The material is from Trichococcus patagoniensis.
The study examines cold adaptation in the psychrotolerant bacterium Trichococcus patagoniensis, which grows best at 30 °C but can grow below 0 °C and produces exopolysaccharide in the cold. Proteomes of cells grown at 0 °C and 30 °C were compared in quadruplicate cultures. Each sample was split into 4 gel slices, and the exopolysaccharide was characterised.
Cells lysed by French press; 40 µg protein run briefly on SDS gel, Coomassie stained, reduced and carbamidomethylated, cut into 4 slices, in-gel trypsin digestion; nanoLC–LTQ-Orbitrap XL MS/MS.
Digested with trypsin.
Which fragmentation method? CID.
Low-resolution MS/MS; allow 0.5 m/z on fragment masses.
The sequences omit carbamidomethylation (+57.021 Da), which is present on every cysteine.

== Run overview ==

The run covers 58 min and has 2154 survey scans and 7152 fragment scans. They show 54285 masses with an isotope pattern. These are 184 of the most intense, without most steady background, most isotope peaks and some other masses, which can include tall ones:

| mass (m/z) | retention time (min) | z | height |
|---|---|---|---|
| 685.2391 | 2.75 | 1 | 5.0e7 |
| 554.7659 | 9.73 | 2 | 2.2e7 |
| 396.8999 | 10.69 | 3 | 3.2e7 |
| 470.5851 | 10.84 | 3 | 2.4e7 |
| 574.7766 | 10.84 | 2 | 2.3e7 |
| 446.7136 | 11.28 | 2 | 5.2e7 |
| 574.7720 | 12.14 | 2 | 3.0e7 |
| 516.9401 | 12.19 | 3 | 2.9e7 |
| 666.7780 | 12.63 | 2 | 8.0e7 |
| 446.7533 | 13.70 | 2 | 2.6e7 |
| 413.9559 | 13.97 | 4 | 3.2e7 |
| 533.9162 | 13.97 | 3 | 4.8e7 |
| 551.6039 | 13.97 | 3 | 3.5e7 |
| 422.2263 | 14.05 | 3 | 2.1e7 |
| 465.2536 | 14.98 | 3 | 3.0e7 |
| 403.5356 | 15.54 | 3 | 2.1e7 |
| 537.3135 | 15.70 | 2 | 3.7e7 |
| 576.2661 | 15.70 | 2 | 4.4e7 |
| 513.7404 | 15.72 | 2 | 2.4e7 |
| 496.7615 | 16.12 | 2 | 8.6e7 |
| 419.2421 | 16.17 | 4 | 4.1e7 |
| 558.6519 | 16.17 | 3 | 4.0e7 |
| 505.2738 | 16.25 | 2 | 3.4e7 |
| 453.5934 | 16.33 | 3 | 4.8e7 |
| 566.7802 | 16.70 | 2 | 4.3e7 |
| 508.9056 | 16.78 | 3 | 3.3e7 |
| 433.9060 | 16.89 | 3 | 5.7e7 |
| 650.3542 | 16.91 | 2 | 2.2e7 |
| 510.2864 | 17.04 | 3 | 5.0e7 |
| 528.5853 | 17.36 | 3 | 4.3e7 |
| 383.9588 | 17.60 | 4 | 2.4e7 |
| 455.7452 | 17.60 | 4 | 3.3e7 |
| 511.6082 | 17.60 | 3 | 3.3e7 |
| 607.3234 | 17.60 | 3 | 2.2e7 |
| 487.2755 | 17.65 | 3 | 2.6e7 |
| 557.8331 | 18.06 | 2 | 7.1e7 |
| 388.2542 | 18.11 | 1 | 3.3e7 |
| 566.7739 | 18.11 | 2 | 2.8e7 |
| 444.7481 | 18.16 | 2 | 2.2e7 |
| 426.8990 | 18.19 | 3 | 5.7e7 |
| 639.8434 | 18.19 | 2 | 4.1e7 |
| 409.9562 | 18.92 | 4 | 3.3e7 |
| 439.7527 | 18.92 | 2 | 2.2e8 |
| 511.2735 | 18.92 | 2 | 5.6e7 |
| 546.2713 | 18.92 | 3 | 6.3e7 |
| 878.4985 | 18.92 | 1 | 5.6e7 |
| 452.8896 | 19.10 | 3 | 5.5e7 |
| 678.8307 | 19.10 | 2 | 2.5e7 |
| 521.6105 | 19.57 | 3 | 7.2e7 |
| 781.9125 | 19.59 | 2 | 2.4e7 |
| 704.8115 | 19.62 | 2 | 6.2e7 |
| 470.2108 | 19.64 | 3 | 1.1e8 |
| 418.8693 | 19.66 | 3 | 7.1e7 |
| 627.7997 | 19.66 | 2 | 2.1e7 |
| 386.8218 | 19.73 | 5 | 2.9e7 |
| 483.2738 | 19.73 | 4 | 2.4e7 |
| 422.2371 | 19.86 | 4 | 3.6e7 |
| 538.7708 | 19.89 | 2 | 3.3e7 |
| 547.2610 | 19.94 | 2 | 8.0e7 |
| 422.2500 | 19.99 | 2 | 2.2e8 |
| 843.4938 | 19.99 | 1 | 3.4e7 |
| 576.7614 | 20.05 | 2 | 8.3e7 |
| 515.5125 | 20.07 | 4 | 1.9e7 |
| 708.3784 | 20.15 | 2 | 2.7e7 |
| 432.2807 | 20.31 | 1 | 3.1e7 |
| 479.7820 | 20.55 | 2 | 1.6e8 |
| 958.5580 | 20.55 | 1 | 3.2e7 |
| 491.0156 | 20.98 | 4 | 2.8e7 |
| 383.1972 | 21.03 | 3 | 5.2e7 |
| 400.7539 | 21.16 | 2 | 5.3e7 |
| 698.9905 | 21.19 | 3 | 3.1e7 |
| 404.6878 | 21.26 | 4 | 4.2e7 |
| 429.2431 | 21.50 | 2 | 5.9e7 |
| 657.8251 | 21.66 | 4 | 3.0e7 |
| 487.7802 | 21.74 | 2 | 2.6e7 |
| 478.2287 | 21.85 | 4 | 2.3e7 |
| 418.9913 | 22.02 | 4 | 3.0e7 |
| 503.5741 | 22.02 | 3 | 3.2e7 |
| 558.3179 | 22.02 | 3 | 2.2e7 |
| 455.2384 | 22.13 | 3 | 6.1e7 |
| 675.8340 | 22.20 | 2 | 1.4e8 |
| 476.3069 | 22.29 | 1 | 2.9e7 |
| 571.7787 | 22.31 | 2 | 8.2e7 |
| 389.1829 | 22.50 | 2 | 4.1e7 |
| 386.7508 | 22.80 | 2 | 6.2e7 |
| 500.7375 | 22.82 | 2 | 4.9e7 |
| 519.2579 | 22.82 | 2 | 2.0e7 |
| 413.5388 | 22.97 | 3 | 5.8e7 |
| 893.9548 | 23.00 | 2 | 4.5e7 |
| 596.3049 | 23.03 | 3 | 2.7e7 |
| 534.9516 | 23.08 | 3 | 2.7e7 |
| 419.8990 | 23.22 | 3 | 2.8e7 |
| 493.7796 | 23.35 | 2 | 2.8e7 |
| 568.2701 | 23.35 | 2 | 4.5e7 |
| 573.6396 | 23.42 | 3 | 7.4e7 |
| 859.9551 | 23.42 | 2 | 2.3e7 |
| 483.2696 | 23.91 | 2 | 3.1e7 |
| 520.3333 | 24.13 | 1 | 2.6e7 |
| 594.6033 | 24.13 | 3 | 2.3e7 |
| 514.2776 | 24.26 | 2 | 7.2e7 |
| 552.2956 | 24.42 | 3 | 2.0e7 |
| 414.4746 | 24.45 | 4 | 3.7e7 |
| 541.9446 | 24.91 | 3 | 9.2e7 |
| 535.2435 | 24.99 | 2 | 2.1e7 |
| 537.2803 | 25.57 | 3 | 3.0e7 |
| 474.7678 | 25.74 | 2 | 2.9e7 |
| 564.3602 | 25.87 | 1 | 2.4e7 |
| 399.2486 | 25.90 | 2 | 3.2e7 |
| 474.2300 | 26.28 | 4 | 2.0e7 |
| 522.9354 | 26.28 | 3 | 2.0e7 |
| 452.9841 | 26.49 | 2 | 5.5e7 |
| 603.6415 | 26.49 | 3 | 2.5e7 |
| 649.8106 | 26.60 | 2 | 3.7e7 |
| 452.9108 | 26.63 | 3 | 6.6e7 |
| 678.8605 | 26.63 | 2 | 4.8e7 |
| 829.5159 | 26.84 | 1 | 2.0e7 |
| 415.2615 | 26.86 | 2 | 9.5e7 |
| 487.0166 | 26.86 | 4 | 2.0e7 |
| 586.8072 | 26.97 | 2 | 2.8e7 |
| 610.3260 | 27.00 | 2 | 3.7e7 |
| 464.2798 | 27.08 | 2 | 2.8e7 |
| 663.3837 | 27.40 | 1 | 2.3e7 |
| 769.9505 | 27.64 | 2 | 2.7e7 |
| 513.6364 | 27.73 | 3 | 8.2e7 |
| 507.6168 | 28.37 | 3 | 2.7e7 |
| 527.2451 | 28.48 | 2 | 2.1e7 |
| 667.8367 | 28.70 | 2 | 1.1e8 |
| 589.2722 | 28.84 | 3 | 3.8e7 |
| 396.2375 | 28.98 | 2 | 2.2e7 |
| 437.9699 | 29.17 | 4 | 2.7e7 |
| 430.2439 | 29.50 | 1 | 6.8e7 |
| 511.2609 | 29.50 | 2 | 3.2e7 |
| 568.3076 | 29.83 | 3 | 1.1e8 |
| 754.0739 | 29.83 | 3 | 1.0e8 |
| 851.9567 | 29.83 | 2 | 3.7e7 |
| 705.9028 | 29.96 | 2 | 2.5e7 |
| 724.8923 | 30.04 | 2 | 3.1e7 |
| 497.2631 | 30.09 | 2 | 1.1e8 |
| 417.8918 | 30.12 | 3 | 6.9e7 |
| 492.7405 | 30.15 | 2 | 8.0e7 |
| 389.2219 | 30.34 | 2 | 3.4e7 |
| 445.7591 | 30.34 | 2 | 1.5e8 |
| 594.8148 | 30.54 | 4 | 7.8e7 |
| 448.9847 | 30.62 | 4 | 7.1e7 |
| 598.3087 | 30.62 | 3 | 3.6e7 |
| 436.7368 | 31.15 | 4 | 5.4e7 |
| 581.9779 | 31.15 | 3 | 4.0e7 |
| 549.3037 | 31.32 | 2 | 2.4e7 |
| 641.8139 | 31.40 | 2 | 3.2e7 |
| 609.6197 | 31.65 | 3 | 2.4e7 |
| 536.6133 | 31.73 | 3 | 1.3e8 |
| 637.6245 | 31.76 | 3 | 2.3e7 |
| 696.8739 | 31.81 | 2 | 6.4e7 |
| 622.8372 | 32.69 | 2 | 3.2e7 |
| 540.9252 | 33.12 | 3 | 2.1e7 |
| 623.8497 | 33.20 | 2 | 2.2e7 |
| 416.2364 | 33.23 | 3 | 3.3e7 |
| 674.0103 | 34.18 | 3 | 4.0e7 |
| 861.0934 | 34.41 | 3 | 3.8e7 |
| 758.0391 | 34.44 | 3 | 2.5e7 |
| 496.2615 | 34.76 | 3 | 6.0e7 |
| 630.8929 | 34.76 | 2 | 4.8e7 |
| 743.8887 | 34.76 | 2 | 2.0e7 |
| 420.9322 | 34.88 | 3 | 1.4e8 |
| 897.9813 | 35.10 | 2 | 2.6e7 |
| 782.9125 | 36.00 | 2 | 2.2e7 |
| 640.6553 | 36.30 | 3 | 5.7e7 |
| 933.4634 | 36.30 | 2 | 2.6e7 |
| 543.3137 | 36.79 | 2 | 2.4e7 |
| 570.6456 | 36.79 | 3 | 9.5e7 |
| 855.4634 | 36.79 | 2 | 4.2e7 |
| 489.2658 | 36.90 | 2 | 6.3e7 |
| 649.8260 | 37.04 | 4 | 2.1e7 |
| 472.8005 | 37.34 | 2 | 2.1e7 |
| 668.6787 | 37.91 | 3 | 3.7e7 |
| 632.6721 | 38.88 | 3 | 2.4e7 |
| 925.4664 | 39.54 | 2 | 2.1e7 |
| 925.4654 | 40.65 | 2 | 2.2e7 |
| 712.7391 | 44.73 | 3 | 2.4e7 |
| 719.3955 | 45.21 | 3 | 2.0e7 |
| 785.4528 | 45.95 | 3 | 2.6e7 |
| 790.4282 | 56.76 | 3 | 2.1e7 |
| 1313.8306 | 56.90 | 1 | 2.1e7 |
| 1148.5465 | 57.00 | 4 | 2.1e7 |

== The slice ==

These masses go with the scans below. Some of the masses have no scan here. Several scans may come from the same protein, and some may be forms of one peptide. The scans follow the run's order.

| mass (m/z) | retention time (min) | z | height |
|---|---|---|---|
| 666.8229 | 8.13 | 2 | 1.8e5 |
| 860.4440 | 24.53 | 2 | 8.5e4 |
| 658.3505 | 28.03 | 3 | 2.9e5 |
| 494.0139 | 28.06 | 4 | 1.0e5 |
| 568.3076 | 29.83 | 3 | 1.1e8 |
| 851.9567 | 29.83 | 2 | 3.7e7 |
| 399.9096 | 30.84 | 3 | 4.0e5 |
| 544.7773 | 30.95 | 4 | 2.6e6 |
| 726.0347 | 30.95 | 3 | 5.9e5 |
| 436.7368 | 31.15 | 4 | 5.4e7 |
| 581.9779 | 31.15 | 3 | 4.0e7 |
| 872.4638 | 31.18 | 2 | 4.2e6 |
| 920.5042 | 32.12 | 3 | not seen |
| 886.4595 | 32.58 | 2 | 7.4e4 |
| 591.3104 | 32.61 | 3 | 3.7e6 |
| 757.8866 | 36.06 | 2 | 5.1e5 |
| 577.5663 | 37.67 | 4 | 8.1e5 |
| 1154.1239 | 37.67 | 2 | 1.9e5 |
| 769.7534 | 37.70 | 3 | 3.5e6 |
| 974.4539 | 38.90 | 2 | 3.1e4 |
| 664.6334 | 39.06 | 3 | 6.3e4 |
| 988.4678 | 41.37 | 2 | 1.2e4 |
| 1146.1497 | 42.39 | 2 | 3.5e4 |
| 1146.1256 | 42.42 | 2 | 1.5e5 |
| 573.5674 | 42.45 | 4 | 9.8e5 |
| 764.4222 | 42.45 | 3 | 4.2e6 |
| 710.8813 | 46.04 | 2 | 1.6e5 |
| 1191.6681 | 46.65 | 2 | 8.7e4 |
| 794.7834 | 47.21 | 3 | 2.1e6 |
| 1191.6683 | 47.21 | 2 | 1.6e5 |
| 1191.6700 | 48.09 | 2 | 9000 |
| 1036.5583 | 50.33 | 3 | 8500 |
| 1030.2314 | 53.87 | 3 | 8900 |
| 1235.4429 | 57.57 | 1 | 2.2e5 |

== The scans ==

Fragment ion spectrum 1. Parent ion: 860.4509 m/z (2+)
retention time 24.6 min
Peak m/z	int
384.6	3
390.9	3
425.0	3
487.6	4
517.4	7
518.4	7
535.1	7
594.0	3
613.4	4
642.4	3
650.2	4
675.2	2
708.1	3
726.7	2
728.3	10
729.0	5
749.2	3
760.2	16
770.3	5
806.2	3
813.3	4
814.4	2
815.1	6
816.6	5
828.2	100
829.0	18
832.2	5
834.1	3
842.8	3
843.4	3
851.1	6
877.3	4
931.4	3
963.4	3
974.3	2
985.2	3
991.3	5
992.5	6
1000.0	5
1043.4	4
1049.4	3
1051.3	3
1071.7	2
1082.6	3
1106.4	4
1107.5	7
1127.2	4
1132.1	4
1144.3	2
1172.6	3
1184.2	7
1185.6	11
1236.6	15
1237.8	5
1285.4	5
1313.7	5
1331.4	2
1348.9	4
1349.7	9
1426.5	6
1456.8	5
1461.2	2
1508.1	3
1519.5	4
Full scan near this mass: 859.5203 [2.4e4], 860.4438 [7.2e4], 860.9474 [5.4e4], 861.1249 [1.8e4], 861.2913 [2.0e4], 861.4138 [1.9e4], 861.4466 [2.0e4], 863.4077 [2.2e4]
Fragment assignments:
650.2	y5
749.2	y6 +V
877.3	y7 +K
992.5	y8 +N(deam)
1107.5	y9 +D
1236.6	y10 +E
1349.7	y11 +I
760.2	y13++ +GI
613.4	b6
728.3	b7 +D
843.4	b8 +N(deam)
1185.6	b11 +KVD
1313.7	b12 +Q
Sequence: TVGIIEDN(deam)KVDQIM(ox)K
Confidence in the match: 98%
Protein: Aldehyde-alcohol dehydrogenase (C8U37_1337, A0A2T5I843)

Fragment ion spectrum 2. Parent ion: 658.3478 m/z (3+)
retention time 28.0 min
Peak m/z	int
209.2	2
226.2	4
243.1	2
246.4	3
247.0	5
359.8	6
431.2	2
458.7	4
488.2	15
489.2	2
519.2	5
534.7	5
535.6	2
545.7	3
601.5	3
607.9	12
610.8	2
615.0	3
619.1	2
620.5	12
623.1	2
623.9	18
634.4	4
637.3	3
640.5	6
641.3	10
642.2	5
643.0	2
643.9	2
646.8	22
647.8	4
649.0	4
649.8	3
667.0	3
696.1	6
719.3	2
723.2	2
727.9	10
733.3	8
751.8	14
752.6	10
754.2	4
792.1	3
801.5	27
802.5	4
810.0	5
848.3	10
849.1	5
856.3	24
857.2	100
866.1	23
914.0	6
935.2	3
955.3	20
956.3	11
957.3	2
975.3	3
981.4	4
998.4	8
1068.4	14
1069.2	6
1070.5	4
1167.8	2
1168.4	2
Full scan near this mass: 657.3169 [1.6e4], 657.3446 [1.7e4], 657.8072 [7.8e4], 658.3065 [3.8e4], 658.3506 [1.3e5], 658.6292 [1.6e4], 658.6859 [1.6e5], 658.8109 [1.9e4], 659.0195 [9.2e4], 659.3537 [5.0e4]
Fragment assignments:
519.2	y4
634.4	y5 +D
733.3	y6 +V
488.2	y8++ +NK
545.7	y9++ +D
667.0	y11++ +IE
751.8	y13++ +GI
801.5	y14++ +V
866.1	y15++ +T(fo)
243.1	b2 +NK
641.3	b6
998.4	b9 +IED
727.9	b13++
848.3	b15++ +QI
914.0	b16++ +M
857.2	y15-H2O++
620.5	y16+++ or b11++
642.2	b6 isotope
Sequence: NKT(fo)VGIIEDNKVDQIMK
Confidence in the match: 90%
Protein: Aldehyde-alcohol dehydrogenase (C8U37_1337, A0A2T5I843)

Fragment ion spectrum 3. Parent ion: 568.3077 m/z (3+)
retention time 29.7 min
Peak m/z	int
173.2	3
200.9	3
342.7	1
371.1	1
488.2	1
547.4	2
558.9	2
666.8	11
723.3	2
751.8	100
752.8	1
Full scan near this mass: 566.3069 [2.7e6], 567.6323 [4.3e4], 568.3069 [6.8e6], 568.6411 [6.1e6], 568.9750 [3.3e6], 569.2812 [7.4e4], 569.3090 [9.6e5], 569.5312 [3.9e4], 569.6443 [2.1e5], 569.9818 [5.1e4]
Fragment assignments:
666.8	y11++
751.8	y13++ +GI
200.9	b2 +TV
173.2	a2
Sequence: TVGIIEDNKVDQIMK
Confidence in the match: 90%
Protein: Aldehyde-alcohol dehydrogenase (C8U37_1337, A0A2T5I843)

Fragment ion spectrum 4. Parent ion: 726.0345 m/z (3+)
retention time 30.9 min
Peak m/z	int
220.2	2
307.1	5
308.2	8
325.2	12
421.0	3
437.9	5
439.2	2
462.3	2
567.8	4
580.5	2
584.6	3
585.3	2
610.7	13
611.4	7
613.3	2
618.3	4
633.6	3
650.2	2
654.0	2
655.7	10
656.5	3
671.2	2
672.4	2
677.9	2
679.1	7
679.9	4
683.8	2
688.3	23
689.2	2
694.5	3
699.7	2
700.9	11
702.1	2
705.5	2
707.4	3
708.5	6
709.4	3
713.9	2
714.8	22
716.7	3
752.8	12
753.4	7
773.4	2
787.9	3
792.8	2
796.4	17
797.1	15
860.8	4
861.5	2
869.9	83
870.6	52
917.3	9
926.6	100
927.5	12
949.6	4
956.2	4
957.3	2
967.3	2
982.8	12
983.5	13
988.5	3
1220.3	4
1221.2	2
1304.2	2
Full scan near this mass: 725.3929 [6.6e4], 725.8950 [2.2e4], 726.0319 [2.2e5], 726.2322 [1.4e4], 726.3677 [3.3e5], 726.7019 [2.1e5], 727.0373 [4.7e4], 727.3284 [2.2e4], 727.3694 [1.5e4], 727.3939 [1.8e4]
Fragment assignments:
708.5	y7
610.7	y12++
752.8	y14++ +FH
796.4	y15++ +S
869.9	y16++ +F
926.6	y17++ +I
982.8	y18++ +I
655.7	y18+++
688.3	y19+++ +P
325.2	b3 +NPI
585.3	b5 +IF
672.4	b6 +S
917.3	y17-H2O++
307.1	b3-H2O
308.2	b3-NH3
709.4	y7 isotope
Sequence: NPIIFSFHPSAEKCSAATAK
Confidence in the match: 90%
Protein: Aldehyde-alcohol dehydrogenase (C8U37_1337, A0A2T5I843)

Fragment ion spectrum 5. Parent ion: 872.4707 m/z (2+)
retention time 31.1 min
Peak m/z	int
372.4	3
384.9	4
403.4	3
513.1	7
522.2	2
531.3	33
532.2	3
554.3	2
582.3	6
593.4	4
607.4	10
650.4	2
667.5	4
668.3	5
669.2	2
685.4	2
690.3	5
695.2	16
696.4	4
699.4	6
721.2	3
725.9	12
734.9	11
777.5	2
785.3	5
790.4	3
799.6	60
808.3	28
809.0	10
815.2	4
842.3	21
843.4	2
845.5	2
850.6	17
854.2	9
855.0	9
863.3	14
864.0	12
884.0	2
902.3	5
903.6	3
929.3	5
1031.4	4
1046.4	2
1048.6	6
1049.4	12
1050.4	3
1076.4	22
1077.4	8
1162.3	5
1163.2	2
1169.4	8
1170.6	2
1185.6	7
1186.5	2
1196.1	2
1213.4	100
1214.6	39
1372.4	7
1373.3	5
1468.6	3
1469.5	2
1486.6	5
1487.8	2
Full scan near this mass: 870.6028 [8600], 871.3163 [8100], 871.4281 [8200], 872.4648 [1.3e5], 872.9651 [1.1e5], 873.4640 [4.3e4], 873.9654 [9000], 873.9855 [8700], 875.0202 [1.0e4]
Fragment assignments:
531.3	y5
668.3	y6 +H
815.2	y7 +F
902.3	y8 +S
1049.4	y9 +F
1162.3	y10 +I
1486.6	y13 +NPI
582.3	b5
695.2	b6 +I
842.3	b7 +F
929.3	b8 +S
1076.4	b9 +F
1213.4	b10 +H
607.4	b10++
799.6	b14++
513.1	y5-H2O
1031.4	y9-H2O
725.9	b13-H2O++
1185.6	a10
734.9	b13++ or y13-H2O++
863.3	precursor-H2O++
532.2	y5 isotope
669.2	y6 isotope
696.4	b6 isotope
843.4	b7 isotope
1050.4	y9 isotope
1077.4	b9 isotope
1163.2	y10 isotope
1487.8	y13 isotope
Sequence: TRNPIIFSFHPSAEK
Confidence in the match: 99%
Protein: Aldehyde-alcohol dehydrogenase (C8U37_1337, A0A2T5I843)

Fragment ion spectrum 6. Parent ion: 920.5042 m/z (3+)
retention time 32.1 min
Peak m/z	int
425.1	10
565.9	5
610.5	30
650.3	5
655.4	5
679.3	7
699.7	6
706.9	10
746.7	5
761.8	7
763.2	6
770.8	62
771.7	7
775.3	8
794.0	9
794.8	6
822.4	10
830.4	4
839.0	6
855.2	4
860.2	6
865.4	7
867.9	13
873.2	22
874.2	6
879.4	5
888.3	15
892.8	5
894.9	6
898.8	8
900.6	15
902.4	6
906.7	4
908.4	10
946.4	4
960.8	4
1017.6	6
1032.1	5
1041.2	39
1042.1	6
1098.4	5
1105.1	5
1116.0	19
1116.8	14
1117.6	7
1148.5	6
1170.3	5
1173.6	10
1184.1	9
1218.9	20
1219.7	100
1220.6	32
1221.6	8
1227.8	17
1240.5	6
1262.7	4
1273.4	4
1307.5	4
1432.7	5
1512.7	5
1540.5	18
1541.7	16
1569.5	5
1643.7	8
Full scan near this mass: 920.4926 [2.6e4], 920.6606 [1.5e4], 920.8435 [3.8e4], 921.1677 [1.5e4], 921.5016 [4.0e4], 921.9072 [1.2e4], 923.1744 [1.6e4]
Fragment assignments:
775.3	y7
888.3	y8 +I
1219.7	y11 +PAY
610.5	y11++
1432.7	y13 +NV
794.0	y15++ +PG
1643.7	y16 +G
822.4	y16++
900.6	y18++ +GV
1041.2	y21++ +PAL
1105.1	y22++ +K
1184.1	y24++ +TG
1227.8	y25++ +S
873.2	y26+++ +Y
679.3	b7
1173.6	b13
1540.5	b17
770.8	b17++
1098.4	b12-H2O
1218.9	y25-H2O++ or y25-NH3++
1220.6	y11 isotope
1541.7	b17 isotope
Sequence: AAYSTGKPALGVGPGNVPAYIEKSANVK
Confidence in the match: 99%
Protein: Aldehyde-alcohol dehydrogenase (C8U37_1337, A0A2T5I843)

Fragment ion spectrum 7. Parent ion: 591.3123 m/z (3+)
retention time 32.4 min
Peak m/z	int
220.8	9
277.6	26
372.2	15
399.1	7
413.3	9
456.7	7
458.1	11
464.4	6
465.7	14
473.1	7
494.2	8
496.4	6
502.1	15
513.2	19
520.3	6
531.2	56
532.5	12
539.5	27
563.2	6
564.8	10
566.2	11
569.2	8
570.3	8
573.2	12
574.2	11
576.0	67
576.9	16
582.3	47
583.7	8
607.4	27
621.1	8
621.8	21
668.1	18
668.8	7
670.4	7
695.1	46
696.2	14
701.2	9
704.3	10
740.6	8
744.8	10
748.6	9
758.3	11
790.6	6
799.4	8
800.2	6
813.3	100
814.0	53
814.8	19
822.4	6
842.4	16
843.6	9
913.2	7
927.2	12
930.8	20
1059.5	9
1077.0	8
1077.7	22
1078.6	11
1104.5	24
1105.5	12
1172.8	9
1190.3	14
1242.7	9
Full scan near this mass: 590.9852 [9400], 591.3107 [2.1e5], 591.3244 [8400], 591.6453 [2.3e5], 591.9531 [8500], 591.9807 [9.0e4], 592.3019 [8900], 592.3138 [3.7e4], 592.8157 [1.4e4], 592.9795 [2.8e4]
Against scan 5, the neutral mass is about 27.99 Da heavier. The peaks in common include scan 5's b5, b6, b7, y5 and y6. Moved by the same mass, divided by the ion's charge: that scan's b9 to 1104.5, b10++ to 621.8, b14++ to 813.3.
Fragment assignments:
531.2	y5
668.1	y6 +H
465.7	y8++ +S(fo)F
539.5	y9++ +F
701.2	y12++ +PII
758.3	y13++ +N
372.2	b3 +TRN
582.3	b5 +PI
695.1	b6 +I
842.4	b7 +F
1104.5	b9 +S(fo)F
621.8	b10++ +H
813.3	b14++
513.2	y5-H2O
399.1	y7-H2O++
456.7	y8-H2O++
704.3	b12-H2O++
696.2	b6 isotope
843.6	b7 isotope
1105.5	b9 isotope
Sequence: TRNPIIFS(fo)FHPSAEK
Confidence in the match: 75%
Protein: Aldehyde-alcohol dehydrogenase (C8U37_1337, A0A2T5I843), if the peptide is right

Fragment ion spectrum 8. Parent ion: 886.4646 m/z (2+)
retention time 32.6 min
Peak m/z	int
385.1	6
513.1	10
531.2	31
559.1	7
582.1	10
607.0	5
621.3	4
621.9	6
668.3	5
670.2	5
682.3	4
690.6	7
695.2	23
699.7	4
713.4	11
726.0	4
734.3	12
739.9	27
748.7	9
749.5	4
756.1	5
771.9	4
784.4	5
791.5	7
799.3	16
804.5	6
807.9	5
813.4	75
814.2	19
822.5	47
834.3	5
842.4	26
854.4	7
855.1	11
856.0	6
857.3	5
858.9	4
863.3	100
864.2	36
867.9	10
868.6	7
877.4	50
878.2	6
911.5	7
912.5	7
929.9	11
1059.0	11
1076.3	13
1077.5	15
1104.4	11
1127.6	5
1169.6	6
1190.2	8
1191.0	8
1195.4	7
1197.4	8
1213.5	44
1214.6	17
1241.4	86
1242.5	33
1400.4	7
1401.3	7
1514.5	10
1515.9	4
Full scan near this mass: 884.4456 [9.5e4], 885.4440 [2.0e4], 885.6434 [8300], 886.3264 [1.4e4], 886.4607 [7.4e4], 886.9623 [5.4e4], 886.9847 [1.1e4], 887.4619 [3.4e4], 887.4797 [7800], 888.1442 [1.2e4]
Compared with scan 5, this peptide measures about 27.99 Da heavier. Recurring here: that scan's b5, b6, b7, y5 and y6. Moved by the same mass, divided by the ion's charge: that scan's b9 to 1104.4, b10 to 1241.4, b14++ to 813.4, y9 to 1077.5, y13 to 1514.5.
Fragment assignments:
531.2	y5
668.3	y6 +H
1077.5	y9 +FS(fo)F
1514.5	y13
582.1	b5
695.2	b6 +I
842.4	b7 +F
1104.4	b9 +S(fo)F
1241.4	b10 +H
713.4	b12++ +PS
813.4	b14++ +AE
513.1	y5-H2O
748.7	b13++ or y13-H2O++
877.4	precursor-H2O++
1242.5	b10 isotope
Sequence: TRNPIIFS(fo)FHPSAEK
Confidence in the match: 55%
Not ruled out: TRNPIIFSFHPS(fo)AEK (confidence 10%)
Protein: Aldehyde-alcohol dehydrogenase (C8U37_1337, A0A2T5I843), if the peptide is right

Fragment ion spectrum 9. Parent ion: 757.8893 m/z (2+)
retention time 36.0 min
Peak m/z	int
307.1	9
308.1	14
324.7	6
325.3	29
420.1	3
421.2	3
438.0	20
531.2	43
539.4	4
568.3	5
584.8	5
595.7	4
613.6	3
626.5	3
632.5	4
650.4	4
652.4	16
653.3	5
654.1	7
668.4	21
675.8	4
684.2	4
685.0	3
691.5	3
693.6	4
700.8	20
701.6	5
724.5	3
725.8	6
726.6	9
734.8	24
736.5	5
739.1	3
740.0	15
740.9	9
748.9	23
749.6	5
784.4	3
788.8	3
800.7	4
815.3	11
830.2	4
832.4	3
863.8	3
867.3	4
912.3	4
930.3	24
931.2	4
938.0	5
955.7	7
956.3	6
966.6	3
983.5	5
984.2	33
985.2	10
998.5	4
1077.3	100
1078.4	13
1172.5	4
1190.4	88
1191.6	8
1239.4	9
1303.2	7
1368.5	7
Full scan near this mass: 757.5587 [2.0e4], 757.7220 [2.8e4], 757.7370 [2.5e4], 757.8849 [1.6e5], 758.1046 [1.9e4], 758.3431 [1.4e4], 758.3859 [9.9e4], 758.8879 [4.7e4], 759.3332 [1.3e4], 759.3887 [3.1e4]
Compared with scan 5, this peptide measures about 229.16 Da lighter. Shared peaks include that scan's y5, y6 and y7. Shifted by that mass: that scan's b10 to 984.2 (b8 here).
Fragment assignments:
531.2	y5
668.4	y6 +H
815.3	y7 +F
930.3	y8 +S(fo)
1077.3	y9 +F
1190.4	y10 +I
595.7	y10++
652.4	y11++ +I
700.8	y12++ +P
325.3	b3 +NPI
438.0	b4 +I
984.2	b8
1239.4	b11 +PSA
1368.5	b12 +E
912.3	y8-H2O
1172.5	y10-H2O
307.1	b3-H2O
308.1	b3-NH3
420.1	b4-H2O
568.3	b5-NH3
830.2	b7-NH3
956.3	a8
748.9	precursor-H2O++
931.2	y8 isotope
985.2	b8 isotope
1078.4	y9 isotope
1191.6	y10 isotope
Sequence: NPIIFS(fo)FHPSAEK
Confidence in the match: 85%
Protein: Aldehyde-alcohol dehydrogenase (C8U37_1337, A0A2T5I843)

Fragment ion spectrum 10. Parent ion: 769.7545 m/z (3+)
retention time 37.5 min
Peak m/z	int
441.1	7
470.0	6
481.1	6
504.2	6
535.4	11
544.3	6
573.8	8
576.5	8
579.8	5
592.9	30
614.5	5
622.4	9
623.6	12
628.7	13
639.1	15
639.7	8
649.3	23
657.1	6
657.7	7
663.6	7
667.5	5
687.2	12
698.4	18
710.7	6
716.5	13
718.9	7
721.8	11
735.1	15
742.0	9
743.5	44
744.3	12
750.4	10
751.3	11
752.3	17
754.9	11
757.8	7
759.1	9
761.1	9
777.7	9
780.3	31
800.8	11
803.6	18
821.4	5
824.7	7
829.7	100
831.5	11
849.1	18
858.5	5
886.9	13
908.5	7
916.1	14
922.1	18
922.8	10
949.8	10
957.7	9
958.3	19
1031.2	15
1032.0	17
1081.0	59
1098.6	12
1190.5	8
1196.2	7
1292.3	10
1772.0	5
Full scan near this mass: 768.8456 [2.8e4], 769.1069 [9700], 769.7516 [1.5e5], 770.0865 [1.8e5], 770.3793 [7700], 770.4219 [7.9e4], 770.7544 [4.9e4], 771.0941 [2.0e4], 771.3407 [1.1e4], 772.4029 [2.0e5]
Fragment assignments:
535.4	y5
649.3	y7 +GG
750.4	y8 +T
821.4	y9 +A
716.5	y15++
687.2	b13++
743.5	b14++ +L
829.7	b16++ +AT
886.9	b18++ +GG
922.8	b19++ +A
958.3	b20++ +A
1032.0	b21++ +M(ox)
1081.0	b22++ +V
824.7	y17-H2O++
735.1	b14-H2O++
Sequence: TAELINHPEVAVVLATGGAAM(ox)VK
Confidence in the match: 99%
Protein: Aldehyde-alcohol dehydrogenase (C8U37_1337, A0A2T5I843)

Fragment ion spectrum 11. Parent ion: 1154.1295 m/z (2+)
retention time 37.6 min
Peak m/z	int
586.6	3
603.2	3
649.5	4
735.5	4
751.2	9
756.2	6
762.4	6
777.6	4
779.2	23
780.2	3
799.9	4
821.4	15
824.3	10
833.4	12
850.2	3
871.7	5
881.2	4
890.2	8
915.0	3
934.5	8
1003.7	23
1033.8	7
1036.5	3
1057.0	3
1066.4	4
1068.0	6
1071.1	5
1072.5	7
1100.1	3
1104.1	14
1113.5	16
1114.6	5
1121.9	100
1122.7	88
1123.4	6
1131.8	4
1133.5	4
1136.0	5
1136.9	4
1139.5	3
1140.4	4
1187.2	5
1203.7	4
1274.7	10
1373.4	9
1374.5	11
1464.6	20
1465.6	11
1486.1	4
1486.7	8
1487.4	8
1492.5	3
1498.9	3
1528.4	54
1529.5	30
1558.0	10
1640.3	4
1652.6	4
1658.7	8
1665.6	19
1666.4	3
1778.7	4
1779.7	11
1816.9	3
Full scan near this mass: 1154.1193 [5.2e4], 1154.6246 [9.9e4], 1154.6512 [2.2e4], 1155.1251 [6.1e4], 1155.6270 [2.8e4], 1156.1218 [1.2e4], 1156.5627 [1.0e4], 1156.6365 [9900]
Fragment assignments:
821.4	y9
934.5	y10 +L
1528.4	y16
1665.6	y17 +H
833.4	y17++
1779.7	y18 +N
1003.7	y20++ +LI
1068.0	y21++ +E
779.2	b7
1274.7	b12
1373.4	b13 +V
1486.7	b14 +L
1658.7	b16 +AT
824.3	y17-H2O++
751.2	a7
780.2	b7 isotope
1529.5	y16 isotope
1666.4	y17 isotope
Sequence: TAELINHPEVAVVLATGGAAM(ox)VK
Confidence in the match: 99%
Protein: Aldehyde-alcohol dehydrogenase (C8U37_1337, A0A2T5I843)

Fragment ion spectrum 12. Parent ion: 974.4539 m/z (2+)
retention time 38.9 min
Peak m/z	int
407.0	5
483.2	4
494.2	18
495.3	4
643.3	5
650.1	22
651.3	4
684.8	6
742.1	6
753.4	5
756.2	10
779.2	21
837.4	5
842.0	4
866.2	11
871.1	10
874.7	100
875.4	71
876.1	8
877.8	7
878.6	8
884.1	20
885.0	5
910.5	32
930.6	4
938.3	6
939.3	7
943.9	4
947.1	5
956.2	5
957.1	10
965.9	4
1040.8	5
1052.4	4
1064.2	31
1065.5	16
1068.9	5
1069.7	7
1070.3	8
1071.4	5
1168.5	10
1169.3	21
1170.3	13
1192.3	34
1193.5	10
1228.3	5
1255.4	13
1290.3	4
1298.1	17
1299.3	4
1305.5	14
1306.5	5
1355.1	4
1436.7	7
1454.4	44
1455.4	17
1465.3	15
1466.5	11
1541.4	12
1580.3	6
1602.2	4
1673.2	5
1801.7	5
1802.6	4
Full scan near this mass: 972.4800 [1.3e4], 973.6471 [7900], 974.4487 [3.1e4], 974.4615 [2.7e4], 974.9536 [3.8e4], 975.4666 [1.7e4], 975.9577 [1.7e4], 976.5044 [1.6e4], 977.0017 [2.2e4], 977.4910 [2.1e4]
Fragment assignments:
407.0	y3 +MEK
494.2	y4 +S
650.1	y6 +GV
779.2	y7 +E
1064.2	y9 +WV
1192.3	y10 +Q
1305.5	y11 +I
1465.3	y12 +C
874.7	y15++ +PAD
910.5	y16++ +A
756.2	b8
884.1	b9 +Q
1070.3	b10 +W
1169.3	b11 +V
1454.4	b14 +EGV
1541.4	b15 +S
1052.4	b10-H2O
495.3	y4 isotope
651.3	y6 isotope
885.0	b9 isotope
1071.4	b10 isotope
1170.3	b11 isotope
1306.5	y11 isotope
1455.4	b14 isotope
1466.5	y12 isotope
Sequence: AGAPADCIQWVEGVSMEK
Confidence in the match: 99%
Protein: Aldehyde-alcohol dehydrogenase (C8U37_1337, A0A2T5I843)

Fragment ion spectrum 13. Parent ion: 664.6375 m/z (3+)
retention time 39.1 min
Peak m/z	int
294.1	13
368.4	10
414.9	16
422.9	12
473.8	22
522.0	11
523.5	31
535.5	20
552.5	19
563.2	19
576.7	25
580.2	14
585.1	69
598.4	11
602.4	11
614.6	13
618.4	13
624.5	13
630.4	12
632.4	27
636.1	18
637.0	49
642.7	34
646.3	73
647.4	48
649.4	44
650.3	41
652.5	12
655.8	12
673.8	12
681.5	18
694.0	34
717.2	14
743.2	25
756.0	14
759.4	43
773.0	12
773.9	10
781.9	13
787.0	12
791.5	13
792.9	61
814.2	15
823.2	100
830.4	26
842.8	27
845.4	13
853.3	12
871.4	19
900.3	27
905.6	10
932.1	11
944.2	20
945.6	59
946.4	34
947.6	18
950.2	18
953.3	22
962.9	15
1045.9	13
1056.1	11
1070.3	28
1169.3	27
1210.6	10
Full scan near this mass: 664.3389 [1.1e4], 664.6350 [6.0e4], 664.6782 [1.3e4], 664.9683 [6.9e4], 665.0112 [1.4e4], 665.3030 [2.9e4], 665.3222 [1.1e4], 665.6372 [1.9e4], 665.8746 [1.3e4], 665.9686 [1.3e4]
Fragment assignments:
422.9	y3 +M(ox)EK
637.0	y5 +VS(fo)
694.0	y6 +G
823.2	y7 +E
932.1	y16++
756.0	b8
1070.3	b10 +QW
535.5	b10++
1169.3	b11 +V
585.1	b11++
649.4	b12++ +E
Sequence: AGAPADCIQWVEGVS(fo)M(ox)EK
Confidence in the match: 35%
Protein: Aldehyde-alcohol dehydrogenase (C8U37_1337, A0A2T5I843), if the peptide is right

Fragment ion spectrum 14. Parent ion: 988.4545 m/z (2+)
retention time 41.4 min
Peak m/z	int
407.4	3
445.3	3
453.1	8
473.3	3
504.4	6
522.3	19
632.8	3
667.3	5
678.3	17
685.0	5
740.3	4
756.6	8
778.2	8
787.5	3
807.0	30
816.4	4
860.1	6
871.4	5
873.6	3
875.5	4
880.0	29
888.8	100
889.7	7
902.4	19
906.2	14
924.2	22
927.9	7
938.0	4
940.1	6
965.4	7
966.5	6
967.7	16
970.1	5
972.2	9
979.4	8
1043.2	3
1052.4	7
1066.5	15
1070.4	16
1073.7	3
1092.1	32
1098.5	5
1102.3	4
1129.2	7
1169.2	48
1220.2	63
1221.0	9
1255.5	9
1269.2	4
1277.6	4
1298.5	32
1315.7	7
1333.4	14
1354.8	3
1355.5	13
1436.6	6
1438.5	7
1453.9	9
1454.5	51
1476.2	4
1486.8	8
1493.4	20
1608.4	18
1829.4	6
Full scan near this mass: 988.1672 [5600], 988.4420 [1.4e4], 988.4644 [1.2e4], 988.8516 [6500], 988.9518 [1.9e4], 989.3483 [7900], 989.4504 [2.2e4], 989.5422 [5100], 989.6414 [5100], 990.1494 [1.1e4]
Against scan 12, this peptide measures about 28.00 Da heavier. Shared peaks include that scan's b10, b11 and b14. Shifted by that mass: scan 12's y4 to 522.3, y6 to 678.3, y7 to 807.0, y9 to 1092.1, y10 to 1220.2.
Fragment assignments:
522.3	y4
678.3	y6 +GV
807.0	y7 +E
906.2	y8 +V
1092.1	y9 +W
1220.2	y10 +Q
1333.4	y11 +I
667.3	y11++
1493.4	y12 +C
1608.4	y13 +D
888.8	y15++ +PA
924.2	y16++ +A
1070.4	b10
1169.2	b11 +V
1298.5	b12 +E
1355.5	b13 +G
1454.5	b14 +V
1052.4	b10-H2O
1436.6	b14-H2O
979.4	precursor-H2O++
Sequence: AGAPADCIQWVEGVS(fo)MEK
Confidence in the match: 90%
Protein: Aldehyde-alcohol dehydrogenase (C8U37_1337, A0A2T5I843)

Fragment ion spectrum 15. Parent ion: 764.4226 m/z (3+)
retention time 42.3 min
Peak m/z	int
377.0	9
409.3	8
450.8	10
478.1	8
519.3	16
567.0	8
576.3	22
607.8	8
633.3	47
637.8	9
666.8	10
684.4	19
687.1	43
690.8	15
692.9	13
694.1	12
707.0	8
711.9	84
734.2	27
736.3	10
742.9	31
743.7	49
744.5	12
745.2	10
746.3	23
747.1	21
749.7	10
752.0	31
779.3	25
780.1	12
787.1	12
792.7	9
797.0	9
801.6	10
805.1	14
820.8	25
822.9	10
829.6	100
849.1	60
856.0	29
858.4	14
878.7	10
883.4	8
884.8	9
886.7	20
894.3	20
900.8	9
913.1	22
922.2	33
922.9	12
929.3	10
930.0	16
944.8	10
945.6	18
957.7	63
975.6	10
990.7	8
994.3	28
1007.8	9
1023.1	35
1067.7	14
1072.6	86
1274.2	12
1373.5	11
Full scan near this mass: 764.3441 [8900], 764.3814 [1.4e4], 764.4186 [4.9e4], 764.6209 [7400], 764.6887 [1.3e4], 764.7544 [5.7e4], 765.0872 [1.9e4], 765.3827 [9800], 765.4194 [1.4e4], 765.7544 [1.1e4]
Relative to scan 10, this peptide measures about 16.00 Da lighter. Recurring here: scan 10's b13++ and b14++. Moved by the same mass: scan 10's y5 to 519.3, y7 to 633.3, y8 to 734.2.
Fragment assignments:
377.0	y3 +MVK
519.3	y5 +AA
576.3	y6 +G
633.3	y7 +G
734.2	y8 +T
707.0	y21+++
637.8	b12++
687.1	b13++ +V
743.7	b14++ +L
922.2	b19++
957.7	b20++ +A
779.3	b7 or b15++
858.4	b17++ or b8-H2O
Sequence: TAELINHPEVAVVLATGGAAMVK
Confidence in the match: 99%
Protein: Aldehyde-alcohol dehydrogenase (C8U37_1337, A0A2T5I843)

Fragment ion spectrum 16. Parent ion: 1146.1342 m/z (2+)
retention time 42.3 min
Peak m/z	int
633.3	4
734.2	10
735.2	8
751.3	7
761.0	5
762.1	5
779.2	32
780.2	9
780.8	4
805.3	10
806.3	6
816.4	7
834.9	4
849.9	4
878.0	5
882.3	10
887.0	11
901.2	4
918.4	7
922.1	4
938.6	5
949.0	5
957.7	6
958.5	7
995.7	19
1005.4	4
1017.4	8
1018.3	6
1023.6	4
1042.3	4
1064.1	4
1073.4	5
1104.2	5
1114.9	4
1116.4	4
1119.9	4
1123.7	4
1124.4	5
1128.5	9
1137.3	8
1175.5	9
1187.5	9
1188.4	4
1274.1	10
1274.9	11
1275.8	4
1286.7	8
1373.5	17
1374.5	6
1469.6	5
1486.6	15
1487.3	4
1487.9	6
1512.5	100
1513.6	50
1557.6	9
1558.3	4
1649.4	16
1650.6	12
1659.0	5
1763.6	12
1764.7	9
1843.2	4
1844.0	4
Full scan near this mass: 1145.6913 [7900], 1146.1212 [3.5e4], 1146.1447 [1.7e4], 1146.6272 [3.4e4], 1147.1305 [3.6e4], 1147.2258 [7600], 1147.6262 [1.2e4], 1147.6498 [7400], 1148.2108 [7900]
Against scan 10, the neutral mass is about 15.99 Da lighter. Recurring here: scan 10's b18++. Shifted by that mass: scan 10's y7 to 633.3, y8 to 734.2, y9 to 805.3.
Fragment assignments:
633.3	y7
734.2	y8 +T
805.3	y9 +A
918.4	y10 +L
1017.4	y11 +V
1116.4	y12 +V
1187.5	y13 +A
1286.7	y14 +V
1512.5	y16 +PE
1763.6	y18 +NH
882.3	y18++
995.7	y20++ +LI
779.2	b7
1005.4	b9 +PE
1104.2	b10 +V
1175.5	b11 +A
1373.5	b13 +VV
1486.6	b14 +L
1557.6	b15 +A
887.0	b18++ +TGG
901.2	y10-NH3
761.0	b7-H2O
1469.6	b14-NH3
751.3	a7
780.2	b7 isotope
806.3	y9 isotope
1018.3	y11 isotope
1188.4	y13 isotope
1374.5	b13 isotope
1513.6	y16 isotope
1764.7	y18 isotope
Sequence: TAELINHPEVAVVLATGGAAMVK
Confidence in the match: 99%
Protein: Aldehyde-alcohol dehydrogenase (C8U37_1337, A0A2T5I843)

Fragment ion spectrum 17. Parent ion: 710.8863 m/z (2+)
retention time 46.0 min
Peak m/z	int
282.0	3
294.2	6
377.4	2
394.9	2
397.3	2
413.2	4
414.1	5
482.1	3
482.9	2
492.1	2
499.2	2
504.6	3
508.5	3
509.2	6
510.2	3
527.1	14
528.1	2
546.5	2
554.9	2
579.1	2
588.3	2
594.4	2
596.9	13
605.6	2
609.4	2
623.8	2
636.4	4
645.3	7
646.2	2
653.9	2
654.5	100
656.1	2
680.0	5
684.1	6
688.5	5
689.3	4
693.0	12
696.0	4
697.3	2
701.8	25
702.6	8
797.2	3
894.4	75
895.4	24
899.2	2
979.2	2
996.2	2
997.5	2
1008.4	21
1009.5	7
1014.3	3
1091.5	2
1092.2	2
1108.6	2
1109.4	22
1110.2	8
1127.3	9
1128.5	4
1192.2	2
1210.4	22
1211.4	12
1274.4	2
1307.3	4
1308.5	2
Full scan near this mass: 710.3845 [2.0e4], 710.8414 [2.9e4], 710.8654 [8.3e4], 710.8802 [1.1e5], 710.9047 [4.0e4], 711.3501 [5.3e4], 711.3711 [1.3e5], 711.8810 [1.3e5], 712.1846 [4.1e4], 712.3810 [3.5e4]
Fragment assignments:
797.2	y7
894.4	y8 +P
1008.4	y9 +N
504.6	y9++
1109.4	y10 +T
1210.4	y11 +T
605.6	y11++
654.5	y12++ +P
413.2	b4
527.1	b5 +N
1014.3	b10
1127.3	b11 +I
1274.4	b12 +F
596.9	y11-H2O++
394.9	b4-H2O
509.2	b5-H2O
996.2	b10-H2O
499.2	a5
701.8	precursor-H2O++
528.1	b5 isotope
895.4	y8 isotope
1009.5	y9 isotope
1110.2	y10 isotope
1128.5	b11 isotope
1211.4	y11 isotope
Sequence: IPTTNPTSTTIFK
Confidence in the match: 99%
Protein: Aldehyde-alcohol dehydrogenase (C8U37_1337, A0A2T5I843)

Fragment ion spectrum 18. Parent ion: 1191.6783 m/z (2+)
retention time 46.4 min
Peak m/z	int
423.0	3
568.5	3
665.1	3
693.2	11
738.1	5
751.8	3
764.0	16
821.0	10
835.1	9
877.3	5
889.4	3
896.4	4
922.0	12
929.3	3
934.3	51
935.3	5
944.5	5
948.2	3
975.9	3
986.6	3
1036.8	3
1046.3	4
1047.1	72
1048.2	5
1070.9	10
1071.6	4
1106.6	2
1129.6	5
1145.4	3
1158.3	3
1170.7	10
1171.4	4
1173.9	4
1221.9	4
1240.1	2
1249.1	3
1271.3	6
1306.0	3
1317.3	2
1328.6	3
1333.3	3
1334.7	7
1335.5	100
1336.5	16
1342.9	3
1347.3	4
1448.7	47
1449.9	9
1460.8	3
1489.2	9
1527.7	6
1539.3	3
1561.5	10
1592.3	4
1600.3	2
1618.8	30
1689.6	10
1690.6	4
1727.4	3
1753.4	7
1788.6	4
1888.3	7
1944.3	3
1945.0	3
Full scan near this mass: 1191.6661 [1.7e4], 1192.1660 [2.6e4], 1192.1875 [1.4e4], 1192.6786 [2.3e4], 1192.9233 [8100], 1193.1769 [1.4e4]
Fragment assignments:
922.0	y8
1335.5	y12
1448.7	y13 +I
1561.5	y14 +I
1618.8	y15 +G
1689.6	y16 +A
1788.6	y17 +V
944.5	y18++ +V
1070.9	y21++ +PVG
1106.6	y22++ +A
693.2	b8
764.0	b9 +A
821.0	b10 +G
934.3	b11 +I
1328.6	b15-H2O
665.1	a8
935.3	b11 isotope
1336.5	y12 isotope
1690.6	y16 isotope
Sequence: VAAPVGVVAGIIPTTNPTS(fo)TTIFK
Confidence in the match: 30%
Not ruled out: VAAPVGVVAGIIPTTNPT(fo)STTIFK (confidence 20%); VAAPVGVVAGIIPTTNPTSTT(fo)IFK (confidence 20%); VAAPVGVVAGIIPTTNPTST(fo)TIFK (confidence 20%)
Protein: Aldehyde-alcohol dehydrogenase (C8U37_1337, A0A2T5I843)

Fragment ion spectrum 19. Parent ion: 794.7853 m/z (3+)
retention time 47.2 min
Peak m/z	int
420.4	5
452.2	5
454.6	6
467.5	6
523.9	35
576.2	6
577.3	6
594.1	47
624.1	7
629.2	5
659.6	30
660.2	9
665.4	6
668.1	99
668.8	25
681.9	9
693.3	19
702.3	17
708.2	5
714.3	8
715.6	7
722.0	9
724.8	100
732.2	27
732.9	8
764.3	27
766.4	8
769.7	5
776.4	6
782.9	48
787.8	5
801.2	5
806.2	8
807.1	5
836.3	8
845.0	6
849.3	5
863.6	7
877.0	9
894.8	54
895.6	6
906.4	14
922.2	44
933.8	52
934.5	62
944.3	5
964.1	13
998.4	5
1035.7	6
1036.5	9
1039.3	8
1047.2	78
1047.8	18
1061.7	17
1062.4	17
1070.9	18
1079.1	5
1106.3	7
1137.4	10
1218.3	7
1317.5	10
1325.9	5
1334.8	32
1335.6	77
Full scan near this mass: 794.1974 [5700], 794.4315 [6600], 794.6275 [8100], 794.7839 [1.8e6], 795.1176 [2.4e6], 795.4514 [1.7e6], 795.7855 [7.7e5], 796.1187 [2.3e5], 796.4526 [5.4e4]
Fragment assignments:
922.2	y8
1036.5	y9 +N
1137.4	y10 +T
1335.6	y12 +PT
668.1	y12++
724.8	y13++ +I
894.8	y17++
944.3	y18++ +V
1070.9	y21++ +PVG
594.1	b7
693.3	b8 +V
764.3	b9 +A
934.5	b11 +GI
1317.5	y12-H2O
576.2	b7-H2O
722.0	b16-H2O++
906.4	a11
Sequence: VAAPVGVVAGIIPTTNPT(fo)STTIFK
Confidence in the match: 35%
Not ruled out: VAAPVGVVAGIIPTTNPTS(fo)TTIFK (confidence 20%); VAAPVGVVAGIIPTTNPTST(fo)TIFK (confidence 15%); VAAPVGVVAGIIPTTNPTSTT(fo)IFK (confidence 15%)
Protein: Aldehyde-alcohol dehydrogenase (C8U37_1337, A0A2T5I843)

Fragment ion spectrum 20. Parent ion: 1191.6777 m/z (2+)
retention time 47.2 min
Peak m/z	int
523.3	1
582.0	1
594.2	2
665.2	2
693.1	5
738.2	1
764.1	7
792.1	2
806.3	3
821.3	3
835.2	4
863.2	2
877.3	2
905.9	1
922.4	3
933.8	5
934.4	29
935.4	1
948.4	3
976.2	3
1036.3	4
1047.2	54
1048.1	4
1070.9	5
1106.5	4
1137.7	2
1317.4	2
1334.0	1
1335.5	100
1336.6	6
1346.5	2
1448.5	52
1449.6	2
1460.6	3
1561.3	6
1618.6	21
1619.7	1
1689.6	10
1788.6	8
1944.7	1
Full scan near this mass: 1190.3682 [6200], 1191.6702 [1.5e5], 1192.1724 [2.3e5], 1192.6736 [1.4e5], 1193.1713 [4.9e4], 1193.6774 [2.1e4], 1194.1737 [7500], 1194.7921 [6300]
Fragment assignments:
922.4	y8
1036.3	y9 +N
1335.5	y12 +PTT
1448.5	y13 +I
1618.6	y15 +GI
1689.6	y16 +A
1788.6	y17 +V
1070.9	y21++
1106.5	y22++ +A
594.2	b7
693.1	b8 +V
764.1	b9 +A
821.3	b10 +G
934.4	b11 +I
1047.2	b12 +I
1346.5	b15 +PTT
1460.6	b16 +N
1317.4	y12-H2O
935.4	b11 isotope
1048.1	b12 isotope
1336.6	y12 isotope
1449.6	y13 isotope
1619.7	y15 isotope
Sequence: VAAPVGVVAGIIPTTNPTS(fo)TTIFK
Confidence in the match: 30%
Not ruled out: VAAPVGVVAGIIPTTNPT(fo)STTIFK (confidence 20%); VAAPVGVVAGIIPTTNPTST(fo)TIFK (confidence 20%); VAAPVGVVAGIIPTTNPTSTT(fo)IFK (confidence 20%)
Protein: Aldehyde-alcohol dehydrogenase (C8U37_1337, A0A2T5I843)

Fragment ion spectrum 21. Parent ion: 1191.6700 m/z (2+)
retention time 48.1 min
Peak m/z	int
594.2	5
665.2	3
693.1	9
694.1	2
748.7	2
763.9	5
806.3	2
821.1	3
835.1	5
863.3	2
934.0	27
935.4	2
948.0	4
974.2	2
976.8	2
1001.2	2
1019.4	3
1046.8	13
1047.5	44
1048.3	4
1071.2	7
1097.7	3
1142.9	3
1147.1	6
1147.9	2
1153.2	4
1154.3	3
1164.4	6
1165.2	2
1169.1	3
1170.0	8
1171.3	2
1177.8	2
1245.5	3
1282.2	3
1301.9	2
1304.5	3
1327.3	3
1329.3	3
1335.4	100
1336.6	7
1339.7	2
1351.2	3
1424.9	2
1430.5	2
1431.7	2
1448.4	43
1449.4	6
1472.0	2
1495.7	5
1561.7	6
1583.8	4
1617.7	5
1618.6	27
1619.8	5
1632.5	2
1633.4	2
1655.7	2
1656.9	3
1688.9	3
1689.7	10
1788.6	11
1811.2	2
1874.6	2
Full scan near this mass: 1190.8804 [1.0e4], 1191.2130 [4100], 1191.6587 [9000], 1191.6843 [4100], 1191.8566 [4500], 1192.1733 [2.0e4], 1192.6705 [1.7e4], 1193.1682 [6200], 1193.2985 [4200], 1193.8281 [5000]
Fragment assignments:
1335.4	y12
1448.4	y13 +I
1561.7	y14 +I
1618.6	y15 +G
1689.7	y16 +A
1788.6	y17 +V
594.2	b7
693.1	b8 +V
821.1	b10 +AG
1047.5	b12 +II
1245.5	b14 +PT
665.2	a8
1019.4	a12
694.1	b8 isotope
1048.3	b12 isotope
1336.6	y12 isotope
1449.4	y13 isotope
1619.8	y15 isotope
Sequence: VAAPVGVVAGIIPTT(fo)NPTSTTIFK
Confidence in the match: 10%
Not ruled out: VAAPVGVVAGIIPTTNPTS(fo)TTIFK (confidence 10%); VAAPVGVVAGIIPTTNPT(fo)STTIFK (confidence 5%); VAAPVGVVAGIIPTTNPTST(fo)TIFK (confidence 5%)
Protein: Aldehyde-alcohol dehydrogenase (C8U37_1337, A0A2T5I843), if the peptide is right

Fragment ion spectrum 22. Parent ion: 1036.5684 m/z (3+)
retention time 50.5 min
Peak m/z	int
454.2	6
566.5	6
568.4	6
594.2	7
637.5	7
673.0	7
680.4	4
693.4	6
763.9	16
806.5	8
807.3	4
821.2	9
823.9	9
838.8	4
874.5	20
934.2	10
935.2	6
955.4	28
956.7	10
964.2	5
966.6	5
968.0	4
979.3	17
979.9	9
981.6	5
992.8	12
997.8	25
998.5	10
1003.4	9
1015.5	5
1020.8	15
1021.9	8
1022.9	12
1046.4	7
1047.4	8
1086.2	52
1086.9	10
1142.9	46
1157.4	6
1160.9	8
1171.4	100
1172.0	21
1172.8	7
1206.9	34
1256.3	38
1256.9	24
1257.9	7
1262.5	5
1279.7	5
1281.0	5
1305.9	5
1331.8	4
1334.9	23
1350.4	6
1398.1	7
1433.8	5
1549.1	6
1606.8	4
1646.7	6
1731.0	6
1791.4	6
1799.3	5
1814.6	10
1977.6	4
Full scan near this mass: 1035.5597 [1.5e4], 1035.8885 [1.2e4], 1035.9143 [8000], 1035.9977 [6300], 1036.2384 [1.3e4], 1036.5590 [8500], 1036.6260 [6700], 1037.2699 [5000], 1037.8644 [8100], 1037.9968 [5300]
Fragment assignments:
454.2	y3 +CM(ox)K
1157.4	y9
1086.2	y19++
1142.9	y20++ +I
1171.4	y21++ +G
1206.9	y22++ +A
1256.3	y23++ +V
1305.9	y24++ +V
955.4	y27+++ +PVG
979.3	y28+++ +A
594.2	b7
693.4	b8 +V
821.2	b18-H2O++ or b10
1020.8	y18-H2O++ or y18-NH3++
Sequence: VAAPVGVVAGIIPTTNPTSTTIFKAMICM(ox)K picked at isotope +3
Confidence in the match: 50%
Not ruled out: VAAPVGVVAGIIPTTN(deam)PTSTTIFKAMICM(ox)K picked at isotope +2 (confidence 20%); VAAPVGVVAGIIPTTNPTSTTIFKAM(ox)ICMK picked at isotope +3 (confidence 15%)
Protein: Aldehyde-alcohol dehydrogenase (C8U37_1337, A0A2T5I843)

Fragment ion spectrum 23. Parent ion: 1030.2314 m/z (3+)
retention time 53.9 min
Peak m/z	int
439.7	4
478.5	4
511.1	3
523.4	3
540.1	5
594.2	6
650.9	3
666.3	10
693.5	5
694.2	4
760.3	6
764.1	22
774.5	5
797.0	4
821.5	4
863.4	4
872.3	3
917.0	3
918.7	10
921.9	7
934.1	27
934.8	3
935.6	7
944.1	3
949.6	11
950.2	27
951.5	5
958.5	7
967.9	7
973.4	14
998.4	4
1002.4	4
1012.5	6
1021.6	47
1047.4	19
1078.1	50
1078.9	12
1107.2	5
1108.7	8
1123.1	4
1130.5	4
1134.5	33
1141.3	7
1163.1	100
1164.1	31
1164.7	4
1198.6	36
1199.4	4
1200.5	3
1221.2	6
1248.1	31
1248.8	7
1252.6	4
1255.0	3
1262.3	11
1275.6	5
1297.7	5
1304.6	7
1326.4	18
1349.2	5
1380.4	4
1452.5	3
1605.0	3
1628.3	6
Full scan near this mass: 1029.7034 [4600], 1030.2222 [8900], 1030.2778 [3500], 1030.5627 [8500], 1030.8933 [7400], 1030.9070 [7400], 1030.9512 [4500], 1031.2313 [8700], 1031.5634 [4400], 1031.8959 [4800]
Fragment assignments:
1141.3	y9
1021.6	y18++
1078.1	y19++ +I
1134.5	y20++ +I
1163.1	y21++ +G
1198.6	y22++ +A
1248.1	y23++ +V
1297.7	y24++ +V
949.6	y27+++ +PVG
594.2	b7
764.1	b9 +VA
1047.4	b12 +GII
973.4	y28+++ or y17++
Sequence: VAAPVGVVAGIIPTTNPTSTTIFKAMICMK
Confidence in the match: 90%
Protein: Aldehyde-alcohol dehydrogenase (C8U37_1337, A0A2T5I843)

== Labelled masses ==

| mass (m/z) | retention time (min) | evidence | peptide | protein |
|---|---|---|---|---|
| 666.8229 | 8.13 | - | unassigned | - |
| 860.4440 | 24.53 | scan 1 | TVGIIEDN(deam)KVDQIM(ox)K | Aldehyde-alcohol dehydrogenase (A0A2T5I843) |
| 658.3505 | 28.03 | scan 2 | NKT(fo)VGIIEDNKVDQIMK | Aldehyde-alcohol dehydrogenase (A0A2T5I843) |
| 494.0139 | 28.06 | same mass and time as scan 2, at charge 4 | NKT(fo)VGIIEDNKVDQIMK | Aldehyde-alcohol dehydrogenase (A0A2T5I843) |
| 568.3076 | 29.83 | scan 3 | TVGIIEDNKVDQIMK | Aldehyde-alcohol dehydrogenase (A0A2T5I843) |
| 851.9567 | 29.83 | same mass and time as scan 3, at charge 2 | TVGIIEDNKVDQIMK | Aldehyde-alcohol dehydrogenase (A0A2T5I843) |
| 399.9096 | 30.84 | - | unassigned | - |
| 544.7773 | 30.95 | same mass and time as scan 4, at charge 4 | NPIIFSFHPSAEKCSAATAK | Aldehyde-alcohol dehydrogenase (A0A2T5I843) |
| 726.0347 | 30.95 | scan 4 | NPIIFSFHPSAEKCSAATAK | Aldehyde-alcohol dehydrogenase (A0A2T5I843) |
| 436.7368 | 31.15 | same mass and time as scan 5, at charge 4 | TRNPIIFSFHPSAEK | Aldehyde-alcohol dehydrogenase (A0A2T5I843) |
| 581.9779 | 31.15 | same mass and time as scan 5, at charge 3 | TRNPIIFSFHPSAEK | Aldehyde-alcohol dehydrogenase (A0A2T5I843) |
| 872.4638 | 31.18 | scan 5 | TRNPIIFSFHPSAEK | Aldehyde-alcohol dehydrogenase (A0A2T5I843) |
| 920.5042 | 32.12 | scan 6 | AAYSTGKPALGVGPGNVPAYIEKSANVK | Aldehyde-alcohol dehydrogenase (A0A2T5I843) |
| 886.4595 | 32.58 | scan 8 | TRNPIIFS(fo)FHPSAEK (uncertain) | Aldehyde-alcohol dehydrogenase (A0A2T5I843), if the peptide is right |
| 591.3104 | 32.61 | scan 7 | TRNPIIFS(fo)FHPSAEK (uncertain) | Aldehyde-alcohol dehydrogenase (A0A2T5I843), if the peptide is right |
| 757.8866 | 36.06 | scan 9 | NPIIFS(fo)FHPSAEK | Aldehyde-alcohol dehydrogenase (A0A2T5I843) |
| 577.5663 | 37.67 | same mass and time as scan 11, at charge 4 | TAELINHPEVAVVLATGGAAM(ox)VK | Aldehyde-alcohol dehydrogenase (A0A2T5I843) |
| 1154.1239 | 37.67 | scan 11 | TAELINHPEVAVVLATGGAAM(ox)VK | Aldehyde-alcohol dehydrogenase (A0A2T5I843) |
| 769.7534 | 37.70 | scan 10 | TAELINHPEVAVVLATGGAAM(ox)VK | Aldehyde-alcohol dehydrogenase (A0A2T5I843) |
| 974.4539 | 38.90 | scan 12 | AGAPADCIQWVEGVSMEK | Aldehyde-alcohol dehydrogenase (A0A2T5I843) |
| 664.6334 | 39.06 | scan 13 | AGAPADCIQWVEGVS(fo)M(ox)EK (only a guess) | Aldehyde-alcohol dehydrogenase (A0A2T5I843), if the peptide is right |
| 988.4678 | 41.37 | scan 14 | AGAPADCIQWVEGVS(fo)MEK | Aldehyde-alcohol dehydrogenase (A0A2T5I843) |
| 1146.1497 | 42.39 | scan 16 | TAELINHPEVAVVLATGGAAMVK | Aldehyde-alcohol dehydrogenase (A0A2T5I843) |
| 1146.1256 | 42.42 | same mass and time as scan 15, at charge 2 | TAELINHPEVAVVLATGGAAMVK | Aldehyde-alcohol dehydrogenase (A0A2T5I843) |
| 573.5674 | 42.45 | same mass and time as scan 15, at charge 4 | TAELINHPEVAVVLATGGAAMVK | Aldehyde-alcohol dehydrogenase (A0A2T5I843) |
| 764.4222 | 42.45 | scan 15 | TAELINHPEVAVVLATGGAAMVK | Aldehyde-alcohol dehydrogenase (A0A2T5I843) |
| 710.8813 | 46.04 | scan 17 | IPTTNPTSTTIFK | Aldehyde-alcohol dehydrogenase (A0A2T5I843) |
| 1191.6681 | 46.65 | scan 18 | VAAPVGVVAGIIPTTNPTS(fo)TTIFK (site uncertain) | Aldehyde-alcohol dehydrogenase (A0A2T5I843) |
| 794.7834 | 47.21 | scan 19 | VAAPVGVVAGIIPTTNPT(fo)STTIFK (site uncertain) | Aldehyde-alcohol dehydrogenase (A0A2T5I843) |
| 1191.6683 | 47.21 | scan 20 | VAAPVGVVAGIIPTTNPTS(fo)TTIFK (site uncertain) | Aldehyde-alcohol dehydrogenase (A0A2T5I843) |
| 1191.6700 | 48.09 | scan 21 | VAAPVGVVAGIIPTT(fo)NPTSTTIFK (only a guess) | Aldehyde-alcohol dehydrogenase (A0A2T5I843), if the peptide is right |
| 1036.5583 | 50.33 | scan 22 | VAAPVGVVAGIIPTTNPTSTTIFKAMICM(ox)K picked at isotope +3 (modification uncertain) | Aldehyde-alcohol dehydrogenase (A0A2T5I843) |
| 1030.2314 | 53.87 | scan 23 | VAAPVGVVAGIIPTTNPTSTTIFKAMICMK | Aldehyde-alcohol dehydrogenase (A0A2T5I843) |
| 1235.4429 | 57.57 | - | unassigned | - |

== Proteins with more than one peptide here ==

- Scans 1, 2, 3, 4, 5, 6, 9, 10, 11, 12, 14, 15, 16, 17, 18, 19, 20, 22 and 23: 11 peptides of Aldehyde-alcohol dehydrogenase (C8U37_1337, A0A2T5I843). These scans cover residues 95-163 and 172-240 of its 867 residues. Scans 7, 8, 13 and 21 may belong here too.